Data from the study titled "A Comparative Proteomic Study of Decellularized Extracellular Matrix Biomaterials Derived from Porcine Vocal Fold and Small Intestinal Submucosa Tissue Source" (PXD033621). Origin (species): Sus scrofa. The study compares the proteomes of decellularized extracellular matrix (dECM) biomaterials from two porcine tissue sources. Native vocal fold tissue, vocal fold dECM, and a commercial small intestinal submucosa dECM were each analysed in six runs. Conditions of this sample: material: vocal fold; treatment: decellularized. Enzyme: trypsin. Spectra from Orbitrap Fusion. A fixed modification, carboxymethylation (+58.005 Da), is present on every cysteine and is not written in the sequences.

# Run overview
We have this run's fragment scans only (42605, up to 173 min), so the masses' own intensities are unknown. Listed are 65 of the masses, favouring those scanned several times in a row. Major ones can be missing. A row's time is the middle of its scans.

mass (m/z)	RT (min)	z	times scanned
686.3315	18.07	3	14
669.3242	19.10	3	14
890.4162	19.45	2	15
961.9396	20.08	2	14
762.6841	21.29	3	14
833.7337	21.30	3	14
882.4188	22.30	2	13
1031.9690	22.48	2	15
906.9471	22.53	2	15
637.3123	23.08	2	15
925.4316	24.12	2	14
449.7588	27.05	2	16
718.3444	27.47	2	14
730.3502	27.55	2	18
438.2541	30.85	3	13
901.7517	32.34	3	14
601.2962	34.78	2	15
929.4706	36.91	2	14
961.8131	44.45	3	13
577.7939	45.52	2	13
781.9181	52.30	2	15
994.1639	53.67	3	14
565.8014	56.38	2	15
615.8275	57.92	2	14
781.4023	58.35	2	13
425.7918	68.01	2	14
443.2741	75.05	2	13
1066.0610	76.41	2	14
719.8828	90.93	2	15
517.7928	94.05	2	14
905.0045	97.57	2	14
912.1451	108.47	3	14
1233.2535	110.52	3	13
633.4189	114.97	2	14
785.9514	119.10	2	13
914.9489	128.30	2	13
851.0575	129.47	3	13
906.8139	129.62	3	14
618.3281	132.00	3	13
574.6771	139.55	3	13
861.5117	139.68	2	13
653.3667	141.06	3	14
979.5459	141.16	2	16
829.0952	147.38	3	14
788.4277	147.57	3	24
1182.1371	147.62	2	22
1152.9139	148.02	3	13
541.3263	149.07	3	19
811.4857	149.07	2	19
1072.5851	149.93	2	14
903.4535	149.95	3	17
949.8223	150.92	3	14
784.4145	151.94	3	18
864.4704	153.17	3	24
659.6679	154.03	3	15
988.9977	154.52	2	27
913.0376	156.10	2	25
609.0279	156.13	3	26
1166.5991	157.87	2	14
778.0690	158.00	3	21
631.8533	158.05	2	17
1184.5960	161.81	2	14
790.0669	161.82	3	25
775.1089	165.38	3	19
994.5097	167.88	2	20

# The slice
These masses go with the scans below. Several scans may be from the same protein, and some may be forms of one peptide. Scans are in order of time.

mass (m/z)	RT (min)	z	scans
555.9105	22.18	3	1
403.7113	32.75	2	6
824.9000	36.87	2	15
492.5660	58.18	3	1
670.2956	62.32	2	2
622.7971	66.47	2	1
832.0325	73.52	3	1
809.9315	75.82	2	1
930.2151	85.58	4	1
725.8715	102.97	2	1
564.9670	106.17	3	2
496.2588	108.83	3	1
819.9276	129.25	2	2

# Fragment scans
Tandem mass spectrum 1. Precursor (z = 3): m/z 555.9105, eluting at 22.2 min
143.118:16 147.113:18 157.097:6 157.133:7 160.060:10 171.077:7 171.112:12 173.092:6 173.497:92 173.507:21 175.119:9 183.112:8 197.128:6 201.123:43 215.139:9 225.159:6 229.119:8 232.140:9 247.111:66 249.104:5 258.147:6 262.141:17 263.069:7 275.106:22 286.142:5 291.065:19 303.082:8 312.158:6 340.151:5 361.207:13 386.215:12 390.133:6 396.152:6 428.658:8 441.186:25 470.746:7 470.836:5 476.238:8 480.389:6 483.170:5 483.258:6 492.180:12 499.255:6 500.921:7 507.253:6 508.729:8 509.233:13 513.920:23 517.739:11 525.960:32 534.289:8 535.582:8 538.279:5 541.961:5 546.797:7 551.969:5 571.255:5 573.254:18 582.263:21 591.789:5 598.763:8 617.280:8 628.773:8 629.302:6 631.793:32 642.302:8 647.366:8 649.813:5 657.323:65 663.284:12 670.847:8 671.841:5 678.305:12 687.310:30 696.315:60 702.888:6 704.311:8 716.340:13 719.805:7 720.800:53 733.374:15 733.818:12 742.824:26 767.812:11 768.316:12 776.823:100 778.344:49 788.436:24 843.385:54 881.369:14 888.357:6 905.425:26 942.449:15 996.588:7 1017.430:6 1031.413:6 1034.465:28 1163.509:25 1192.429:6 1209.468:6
Peak assignments: y1 147.113, a2 247.111, y2 262.141, b2 275.106, y3 361.207, int(CEV) 390.133, y4 476.238, y9-H2O^2 508.729, y9^2 517.739, y10-H2O^2 573.254, y10^2 582.263, y11^2 631.793, y12-H2O^2 687.310, y12^2 696.315, y6 733.374, y13-H2O^2 767.812, y13-NH3^2 768.316, y13^2 776.823, y8 905.425, y9 1034.465, y10 1163.509
Hits:
1. LCEVEEGDKEDVDK | firm, 99%
Source protein: Aldehyde dehydrogenase 1A1 (A0A8D1TNV3)

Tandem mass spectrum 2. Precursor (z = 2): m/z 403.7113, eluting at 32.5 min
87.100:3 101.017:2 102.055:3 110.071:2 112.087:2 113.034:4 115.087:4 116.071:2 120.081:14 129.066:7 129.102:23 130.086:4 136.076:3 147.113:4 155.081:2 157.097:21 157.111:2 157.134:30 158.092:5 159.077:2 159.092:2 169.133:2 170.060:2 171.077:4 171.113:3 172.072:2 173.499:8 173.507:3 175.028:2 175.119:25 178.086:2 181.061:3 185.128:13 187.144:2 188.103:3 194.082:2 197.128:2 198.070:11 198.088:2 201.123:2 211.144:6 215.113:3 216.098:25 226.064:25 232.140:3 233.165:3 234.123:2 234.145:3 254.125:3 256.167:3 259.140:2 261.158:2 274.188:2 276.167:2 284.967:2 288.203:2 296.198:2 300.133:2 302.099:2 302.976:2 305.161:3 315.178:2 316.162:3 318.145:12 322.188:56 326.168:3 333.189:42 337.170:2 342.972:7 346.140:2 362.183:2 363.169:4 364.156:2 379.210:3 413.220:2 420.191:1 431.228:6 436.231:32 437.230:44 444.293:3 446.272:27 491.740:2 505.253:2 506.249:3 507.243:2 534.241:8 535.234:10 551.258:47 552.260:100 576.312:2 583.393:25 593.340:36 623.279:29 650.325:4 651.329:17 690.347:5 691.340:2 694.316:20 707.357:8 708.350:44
Peak assignments: -
Hits: unknown

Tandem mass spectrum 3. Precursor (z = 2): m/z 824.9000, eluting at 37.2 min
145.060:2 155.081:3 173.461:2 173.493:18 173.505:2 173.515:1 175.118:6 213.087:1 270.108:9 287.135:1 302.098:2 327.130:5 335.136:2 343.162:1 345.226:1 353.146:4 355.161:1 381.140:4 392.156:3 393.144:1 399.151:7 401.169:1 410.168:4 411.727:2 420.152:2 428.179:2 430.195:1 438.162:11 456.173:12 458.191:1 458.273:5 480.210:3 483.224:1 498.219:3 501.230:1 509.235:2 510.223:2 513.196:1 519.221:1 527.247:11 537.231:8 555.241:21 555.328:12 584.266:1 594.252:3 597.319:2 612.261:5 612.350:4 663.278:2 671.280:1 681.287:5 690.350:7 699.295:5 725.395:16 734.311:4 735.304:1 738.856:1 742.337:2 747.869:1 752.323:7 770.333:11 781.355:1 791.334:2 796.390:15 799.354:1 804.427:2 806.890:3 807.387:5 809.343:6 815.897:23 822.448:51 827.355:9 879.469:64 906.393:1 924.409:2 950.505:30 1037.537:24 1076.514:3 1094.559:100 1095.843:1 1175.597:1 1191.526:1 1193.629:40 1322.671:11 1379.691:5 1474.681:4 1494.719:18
Peak assignments: -
Hits: unknown

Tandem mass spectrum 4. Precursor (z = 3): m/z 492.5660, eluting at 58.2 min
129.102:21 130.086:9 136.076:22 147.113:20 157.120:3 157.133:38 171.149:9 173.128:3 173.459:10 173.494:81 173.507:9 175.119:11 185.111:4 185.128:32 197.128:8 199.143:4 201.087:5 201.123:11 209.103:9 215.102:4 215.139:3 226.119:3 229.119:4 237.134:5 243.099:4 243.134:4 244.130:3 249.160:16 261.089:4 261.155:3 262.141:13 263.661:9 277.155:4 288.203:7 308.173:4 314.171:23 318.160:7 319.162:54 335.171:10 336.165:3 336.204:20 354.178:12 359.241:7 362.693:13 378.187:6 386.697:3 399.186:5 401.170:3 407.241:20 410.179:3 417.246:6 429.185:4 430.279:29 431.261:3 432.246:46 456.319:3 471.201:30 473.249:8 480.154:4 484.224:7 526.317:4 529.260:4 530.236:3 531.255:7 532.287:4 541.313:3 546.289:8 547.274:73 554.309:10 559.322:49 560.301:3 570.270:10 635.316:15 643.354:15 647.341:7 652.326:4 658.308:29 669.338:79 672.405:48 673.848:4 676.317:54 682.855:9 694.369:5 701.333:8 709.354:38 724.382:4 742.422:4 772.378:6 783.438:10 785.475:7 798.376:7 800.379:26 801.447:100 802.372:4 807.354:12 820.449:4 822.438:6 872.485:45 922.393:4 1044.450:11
Peak assignments: y1-H2O 129.102, y1-NH3 130.086, y1 147.113, a2 171.149, b2 199.143, y2-H2O 244.130, y2 262.141, int(VHA) 308.173, y3 319.162, b6^2 335.171, b3 336.204, int(DLGD) 401.170, b4 407.241, y4 432.246, int(HAFD) 471.201, a5 526.317, y5-H2O 529.260, y5 547.274, b5 554.309, b10-H2O^2 570.270, y6-H2O 658.308, b6 669.338, y6 676.317, a7 772.378, b7 800.379, y7 807.354, y8 922.393, b9 1044.450
Hits:
1. VVHAFDMEDLGDK | firm, 99%
Source protein: CDGSH iron-sulfur domain-containing protein 2 (A0A8D1FI88)
Probable second peptide in the scan: LAELEAALR, 2+, precursor 493.29. Ions: y1 175.119, b2 185.128, y2 288.203, b3 314.171, y3 359.241, y4 430.279, y5 559.322, y6 672.405, y7 801.447, y8 872.485

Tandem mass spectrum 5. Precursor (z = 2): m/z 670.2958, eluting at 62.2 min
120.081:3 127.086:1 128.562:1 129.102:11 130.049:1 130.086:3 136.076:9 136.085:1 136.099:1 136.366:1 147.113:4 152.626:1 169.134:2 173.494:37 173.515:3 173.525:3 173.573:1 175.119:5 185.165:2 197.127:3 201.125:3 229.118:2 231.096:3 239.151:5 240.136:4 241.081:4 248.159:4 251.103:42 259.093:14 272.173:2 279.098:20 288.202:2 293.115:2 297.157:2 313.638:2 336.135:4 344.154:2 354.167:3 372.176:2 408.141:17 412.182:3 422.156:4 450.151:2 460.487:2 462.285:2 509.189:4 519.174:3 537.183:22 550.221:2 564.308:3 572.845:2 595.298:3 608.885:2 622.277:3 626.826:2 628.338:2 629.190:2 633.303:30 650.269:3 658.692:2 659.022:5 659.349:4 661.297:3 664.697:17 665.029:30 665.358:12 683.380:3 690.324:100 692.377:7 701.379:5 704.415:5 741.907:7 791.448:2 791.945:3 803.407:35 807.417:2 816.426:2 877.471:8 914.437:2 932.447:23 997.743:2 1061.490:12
Peak assignments: imm. Y 136.076, y1 175.119, int(SI) 201.125, int(EE-CO) 231.096, int(EE-H2O) 241.081, a2 251.103, int(EE) 259.093, b2 279.098, int(YE) 293.115, y2 336.135, int(EEI-H2O) 354.167, int(EEI) 372.176, b3 408.141, int(YEE) 422.156, a4 509.189, b4-H2O 519.174, b4 537.183, a5 622.277, y5 633.303, b5 650.269, precursor-H2O^2 661.297, y6 690.324, y7 803.407, y8-H2O 914.437, y8 932.447, y9 1061.490
Hits:
1. DYEEIGPSICR | firm, 99%
Source protein: Actin related protein 3 (A0A8D1QE84)

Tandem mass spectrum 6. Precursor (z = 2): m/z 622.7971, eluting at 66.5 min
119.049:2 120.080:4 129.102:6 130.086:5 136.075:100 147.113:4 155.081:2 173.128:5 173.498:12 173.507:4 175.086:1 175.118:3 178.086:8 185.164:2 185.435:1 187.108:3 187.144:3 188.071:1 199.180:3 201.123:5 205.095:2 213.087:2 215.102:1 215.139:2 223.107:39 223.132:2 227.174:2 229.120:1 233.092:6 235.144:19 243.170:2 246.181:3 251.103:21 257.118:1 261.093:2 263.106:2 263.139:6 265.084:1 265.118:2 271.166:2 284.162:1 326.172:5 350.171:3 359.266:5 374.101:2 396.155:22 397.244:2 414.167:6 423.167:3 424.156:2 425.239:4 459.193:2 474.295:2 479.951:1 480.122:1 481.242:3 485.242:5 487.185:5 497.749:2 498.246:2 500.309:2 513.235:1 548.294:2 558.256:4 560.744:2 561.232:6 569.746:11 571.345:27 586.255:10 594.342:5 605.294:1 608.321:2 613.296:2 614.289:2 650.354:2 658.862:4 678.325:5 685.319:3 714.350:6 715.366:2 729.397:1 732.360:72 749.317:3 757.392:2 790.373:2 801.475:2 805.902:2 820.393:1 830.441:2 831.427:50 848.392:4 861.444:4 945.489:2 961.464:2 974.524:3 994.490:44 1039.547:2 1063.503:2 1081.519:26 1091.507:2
Peak assignments: y1-H2O 129.102, y1-NH3 130.086, imm. Y 136.075, y1 147.113, int(DL-CO) 201.123, int(PD) 213.087, a2 223.107, int(DL) 229.120, b2-H2O 233.092, int(YV-CO) 235.144, y2 246.181, b2 251.103, int(VC) 261.093, int(YV) 263.139, int(PDL) 326.172, int(SYV) 350.171, y3 359.266, int(CPD) 374.101, b3-H2O 396.155, b3 414.167, int(YVC) 424.156, int(PDLV) 425.239, y4 474.295, a4 485.242, int(CPDL) 487.185, y8^2 497.749, b4 513.235, y5 571.345, precursor-NH3^2 614.289, y6-H2O 714.350, y6 732.360, y7 831.427, y8 994.490, y9 1081.519
Hits:
1. YSYVCPDLVK | firm, 99%
Source protein: Actin related protein 3 (A0A8D1QE84)

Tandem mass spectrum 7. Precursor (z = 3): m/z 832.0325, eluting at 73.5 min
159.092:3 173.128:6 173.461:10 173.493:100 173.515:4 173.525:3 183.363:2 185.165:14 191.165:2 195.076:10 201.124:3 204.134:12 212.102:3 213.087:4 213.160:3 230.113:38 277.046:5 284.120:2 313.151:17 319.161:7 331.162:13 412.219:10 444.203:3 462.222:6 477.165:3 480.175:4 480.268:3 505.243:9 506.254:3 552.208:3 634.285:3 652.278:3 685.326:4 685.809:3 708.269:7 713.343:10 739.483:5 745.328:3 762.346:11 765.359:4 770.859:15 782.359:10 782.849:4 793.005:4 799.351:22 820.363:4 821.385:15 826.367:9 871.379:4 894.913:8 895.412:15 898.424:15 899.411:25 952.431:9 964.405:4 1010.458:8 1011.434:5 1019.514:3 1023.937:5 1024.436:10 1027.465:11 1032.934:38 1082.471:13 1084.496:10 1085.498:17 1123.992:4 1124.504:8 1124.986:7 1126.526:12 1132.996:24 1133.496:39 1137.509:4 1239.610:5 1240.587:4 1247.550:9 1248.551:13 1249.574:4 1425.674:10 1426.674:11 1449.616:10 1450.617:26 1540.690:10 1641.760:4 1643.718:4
Peak assignments: imm. W 159.092, int(TV-CO) 173.128, int(LV-CO) 185.165, int(TV) 201.124, y2 204.134, b2-H2O 212.102, b2-NH3 213.087, int(LV) 213.160, b2 230.113, b3-H2O 313.151, y3 319.161, b3 331.162, b4-H2O 412.219, int(TVCD) 477.165, y4 505.243, y5 634.285, y12^2 713.343, y6-NH3 745.328, y6 762.346, y13^2 770.859, y14^2 821.385, precursor-NH3^3 826.367, y15^2 894.913, y15^2 isotope 895.412, y7 899.411, y16^2 952.431, y17-H2O^2 1023.937, y17-NH3^2 1024.436, y8 1027.465, y17^2 1032.934, y18^2 1082.471, y19-H2O^2 1123.992, y9 1126.526, y19^2 1132.996, y19^2 isotope 1133.496, y10 1239.610, precursor^2 1247.550, y12 1425.674, y12 isotope 1426.674, b13-H2O 1449.616, b13-NH3 1450.617, y13 1540.690, y14 1641.760
Hits:
1. TQTVCDFTN[+0.9840]GELVQHQEWDGK | firm, 98%
Source protein: Cytosolic fatty-acid binding proteins domain-containing protein (A0A8D0WWD7)

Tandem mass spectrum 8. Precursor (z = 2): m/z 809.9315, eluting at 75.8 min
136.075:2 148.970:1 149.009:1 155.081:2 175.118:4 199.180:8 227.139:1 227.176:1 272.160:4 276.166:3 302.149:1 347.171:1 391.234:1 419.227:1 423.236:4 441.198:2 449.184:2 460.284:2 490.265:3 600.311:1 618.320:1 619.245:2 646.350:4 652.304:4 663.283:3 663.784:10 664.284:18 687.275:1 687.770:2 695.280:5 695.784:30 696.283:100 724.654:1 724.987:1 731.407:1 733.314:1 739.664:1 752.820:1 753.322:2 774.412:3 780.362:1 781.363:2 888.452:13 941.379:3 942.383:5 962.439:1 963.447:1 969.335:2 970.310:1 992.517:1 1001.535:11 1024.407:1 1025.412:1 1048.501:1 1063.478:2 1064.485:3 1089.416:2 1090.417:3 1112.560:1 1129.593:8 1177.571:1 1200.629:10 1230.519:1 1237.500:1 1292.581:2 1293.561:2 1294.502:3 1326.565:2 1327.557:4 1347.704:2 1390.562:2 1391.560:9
Peak assignments: y1 175.118, b3 272.160, y2 276.166, int(FAQ) 347.171, a4 391.234, b4 419.227, y4 460.284, b5 490.265, b6-H2O 600.311, b6 618.320, y6 646.350, b7 731.407, y7 774.412, y8 888.452, y9 1001.535, y10-NH3 1112.560, y10 1129.593, y11 1200.629, y12 1347.704
Hits:
1. SALFAQLNQGEAITR | firm, 99%
Source protein: Adenylyl cyclase-associated protein (CAP2, A0A4X1VN46)
Probable second peptide in the scan: IIPGFM[+15.9949]CQGGDFTR, 2+, precursor 808.37. Ions: b2 227.176, y3 423.236, y6 652.304, y7 780.362, y8 941.379

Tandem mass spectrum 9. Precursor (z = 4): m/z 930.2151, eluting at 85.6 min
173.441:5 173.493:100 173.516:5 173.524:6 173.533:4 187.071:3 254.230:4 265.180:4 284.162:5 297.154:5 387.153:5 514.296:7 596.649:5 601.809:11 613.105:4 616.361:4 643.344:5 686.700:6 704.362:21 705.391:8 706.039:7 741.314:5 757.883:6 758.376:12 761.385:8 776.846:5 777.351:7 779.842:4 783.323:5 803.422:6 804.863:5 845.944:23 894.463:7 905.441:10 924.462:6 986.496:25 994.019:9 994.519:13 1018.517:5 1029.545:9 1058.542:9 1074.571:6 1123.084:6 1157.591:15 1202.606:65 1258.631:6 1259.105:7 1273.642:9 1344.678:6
Peak assignments: int(AD) 187.071, int(PAQ) 297.154, int(AGEE) 387.153, y4 514.296, y10^2 601.809, y5 643.344, y6 758.376, b8 761.385, b18^2 845.944, b19^2 894.463, y7 905.441, b11 986.496, b21^2 994.019, b21^2 isotope 994.519, y8 1018.517, b22^2 1029.545, y10 1202.606, y11 1273.642, y12 1344.678
Hits:
1. TPAPEPPAPGAPPKPADVPAQAGEEAAPSIFDEPLER picked at isotope +1 | fair, 80%
2. TPAPEPPAPGAPPKPADVPAQ[+0.9840]AGEEAAPSIFDEPLER | speculative, 5%
Source protein: Leiomodin-1 (A0A8D0XJK0)

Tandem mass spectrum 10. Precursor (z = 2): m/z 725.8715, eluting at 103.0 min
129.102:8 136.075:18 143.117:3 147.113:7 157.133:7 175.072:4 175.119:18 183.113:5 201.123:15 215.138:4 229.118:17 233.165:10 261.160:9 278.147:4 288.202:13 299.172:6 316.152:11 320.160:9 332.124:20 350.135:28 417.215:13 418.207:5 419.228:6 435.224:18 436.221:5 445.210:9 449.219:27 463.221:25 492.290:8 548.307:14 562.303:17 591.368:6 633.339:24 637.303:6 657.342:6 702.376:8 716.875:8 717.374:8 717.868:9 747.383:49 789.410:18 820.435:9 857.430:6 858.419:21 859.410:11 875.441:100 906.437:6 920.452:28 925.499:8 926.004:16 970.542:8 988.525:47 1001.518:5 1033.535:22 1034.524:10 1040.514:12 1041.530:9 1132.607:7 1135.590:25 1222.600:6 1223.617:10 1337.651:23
Peak assignments: y1 175.119, a2 201.123, b2 229.118, int(FI-CO) 233.165, int(FI) 261.160, y2 288.202, int(NAI) 299.172, b3 316.152, int(N[+0.9840]SF-H2O) 332.124, int(N[+0.9840]SF) 350.135, a4 435.224, b4-H2O 445.210, y3 449.219, b4 463.221, y4 562.303, y5 633.339, precursor-H2O^2 716.875, precursor-H2O^2 isotope 717.374, y6 747.383, y7-NH3 858.419, y7 875.441, y8 988.525, y9 1135.590, y11 1337.651
Hits:
1. IN[+0.9840]SFIQNAICLR | firm, 99%
Source protein: C-type lectin domain-containing protein (LOC110255185, I3LEF9)

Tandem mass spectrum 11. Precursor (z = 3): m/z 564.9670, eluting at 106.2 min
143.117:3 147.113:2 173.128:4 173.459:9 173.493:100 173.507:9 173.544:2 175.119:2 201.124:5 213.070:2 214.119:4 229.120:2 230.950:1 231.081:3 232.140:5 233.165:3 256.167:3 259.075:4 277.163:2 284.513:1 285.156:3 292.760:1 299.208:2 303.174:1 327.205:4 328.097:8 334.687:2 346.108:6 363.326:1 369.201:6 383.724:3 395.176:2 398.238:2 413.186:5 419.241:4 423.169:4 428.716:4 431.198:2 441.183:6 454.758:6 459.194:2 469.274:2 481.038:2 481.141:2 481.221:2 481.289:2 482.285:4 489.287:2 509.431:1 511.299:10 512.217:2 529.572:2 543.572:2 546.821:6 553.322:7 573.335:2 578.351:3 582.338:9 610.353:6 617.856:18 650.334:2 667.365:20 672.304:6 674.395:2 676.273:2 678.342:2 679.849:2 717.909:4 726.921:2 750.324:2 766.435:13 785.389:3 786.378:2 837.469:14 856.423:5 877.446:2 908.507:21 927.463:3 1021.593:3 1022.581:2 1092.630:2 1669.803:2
Peak assignments: int(SI-CO) 173.128, y1 175.119, int(SI) 201.124, int(VN) 214.119, a2 231.081, y2 232.140, int(IAA) 256.167, b2 259.075, y5^2 277.163, int(AVN) 285.156, int(IAAA) 327.205, b3-H2O 328.097, b3 346.108, y3 369.201, y7^2 383.724, int(VNAL) 398.238, y8^2 419.241, a4 431.198, b4-H2O 441.183, y9^2 454.758, b4 459.194, y4 482.285, y10^2 511.299, b5-H2O 512.217, y11^2 546.821, y5 553.322, y12^2 582.338, y13^2 617.856, y6-NH3 650.334, y6 667.365, b7 672.304, y14^2 674.395, y15^2 717.909, y7 766.435, b8 785.389, y8 837.469, b9 856.423, y9 908.507, b10 927.463, y10 1021.593, y11 1092.630
Hits:
1. CPSIAAAIAAVNALHGR | firm, 99%
Source protein: RNA-binding protein 39 (RBM39, A0A287BAQ0)

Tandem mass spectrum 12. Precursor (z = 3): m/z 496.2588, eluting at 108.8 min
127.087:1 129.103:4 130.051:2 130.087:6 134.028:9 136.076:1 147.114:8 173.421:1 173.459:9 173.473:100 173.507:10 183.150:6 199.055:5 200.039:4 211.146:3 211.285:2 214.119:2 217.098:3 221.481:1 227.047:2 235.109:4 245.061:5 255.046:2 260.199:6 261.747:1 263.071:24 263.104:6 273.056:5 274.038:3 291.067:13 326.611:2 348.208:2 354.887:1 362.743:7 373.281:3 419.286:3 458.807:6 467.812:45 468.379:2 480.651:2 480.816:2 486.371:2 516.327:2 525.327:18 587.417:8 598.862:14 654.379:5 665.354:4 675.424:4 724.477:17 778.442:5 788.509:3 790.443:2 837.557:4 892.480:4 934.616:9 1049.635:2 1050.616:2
Peak assignments: y1-H2O 129.103, y1-NH3 130.087, a1 134.028, y1 147.114, int(PL-CO) 183.150, int(PL) 211.146, int(FD-CO) 235.109, y2 260.199, a2 263.071, int(FD) 263.104, b2-H2O 273.056, b2 291.067, int(PLH) 348.208, y6^2 362.743, y3 373.281, y7^2 419.286, y8-H2O^2 458.807, y8^2 467.812, y4 486.371, y9-H2O^2 516.327, y9^2 525.327, y5 587.417, y10^2 598.862, y11-H2O^2 654.379, int(PLHTLL) 675.424, y6 724.477, y7 837.557, y8 934.616, y9 1049.635
Hits:
1. CEFDPLHTLLLK | firm, 99%
Source protein: Cordon-bleu WH2 repeat protein like 1 (COBLL1, A0A4X1VPH3)

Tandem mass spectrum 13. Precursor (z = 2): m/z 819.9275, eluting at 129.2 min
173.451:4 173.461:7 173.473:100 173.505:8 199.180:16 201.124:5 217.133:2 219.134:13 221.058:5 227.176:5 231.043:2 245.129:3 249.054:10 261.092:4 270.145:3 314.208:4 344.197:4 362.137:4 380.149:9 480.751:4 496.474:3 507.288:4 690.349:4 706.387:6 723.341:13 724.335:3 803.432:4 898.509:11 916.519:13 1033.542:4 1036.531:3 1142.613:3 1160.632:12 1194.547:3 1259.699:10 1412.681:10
Peak assignments: a2 199.180, y2-H2O 201.124, int(PF-CO) 217.133, y2 219.134, int(SC-CO) 221.058, b2 227.176, int(SC-H2O) 231.043, int(PF) 245.129, int(SC) 249.054, int(VC) 261.092, b3 314.208, int(PFV) 344.197, y3-H2O 362.137, y3 380.149, b9^2 507.288, y6 723.341, b7 803.432, b8-H2O 898.509, b8 916.519, y9-H2O 1033.542, b10 1160.632, b11 1259.699, y12 1412.681
Hits:
1. LISCLKSLPFVCSI | firm, 99%
Source protein: C-type lectin domain-containing protein (LOC110255185, I3LEF9)

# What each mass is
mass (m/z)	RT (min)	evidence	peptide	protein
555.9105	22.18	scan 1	LCEVEEGDKEDVDK	Aldehyde dehydrogenase 1A1 (A0A8D1TNV3)
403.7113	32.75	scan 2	unlabelled	-
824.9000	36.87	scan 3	unlabelled	-
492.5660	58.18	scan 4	VVHAFDMEDLGDK	CDGSH iron-sulfur domain-containing protein 2 (A0A8D1FI88)
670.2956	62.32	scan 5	DYEEIGPSICR	Actin related protein 3 (A0A8D1QE84)
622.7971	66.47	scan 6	YSYVCPDLVK	Actin related protein 3 (A0A8D1QE84)
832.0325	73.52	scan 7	TQTVCDFTN[+0.9840]GELVQHQEWDGK	Cytosolic fatty-acid binding proteins domain-containing protein (A0A8D0WWD7)
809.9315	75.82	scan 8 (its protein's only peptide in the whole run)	SALFAQLNQGEAITR	CAP2 (rests on one peptide)
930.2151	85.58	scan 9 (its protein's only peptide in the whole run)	TPAPEPPAPGAPPKPADVPAQAGEEAAPSIFDEPLER picked at isotope +1 (uncertain)	Leiomodin-1 (A0A8D0XJK0) (rests on one peptide)
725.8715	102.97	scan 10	IN[+0.9840]SFIQNAICLR	C-type lectin domain-containing protein (I3LEF9)
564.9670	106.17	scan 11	CPSIAAAIAAVNALHGR	RBM39
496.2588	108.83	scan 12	CEFDPLHTLLLK	COBLL1
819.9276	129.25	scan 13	LISCLKSLPFVCSI	C-type lectin domain-containing protein (I3LEF9)

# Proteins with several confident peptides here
- Scans 5 and 6: 2 peptides of Actin related protein 3 (A0A8D1QE84). These scans cover residues 231-240 and 399-409 of its 422 residues.
- Scans 10 and 13: 2 peptides of C-type lectin domain-containing protein (LOC110255185, I3LEF9). These scans cover residues 171-182 and 239-252 of its 252 residues.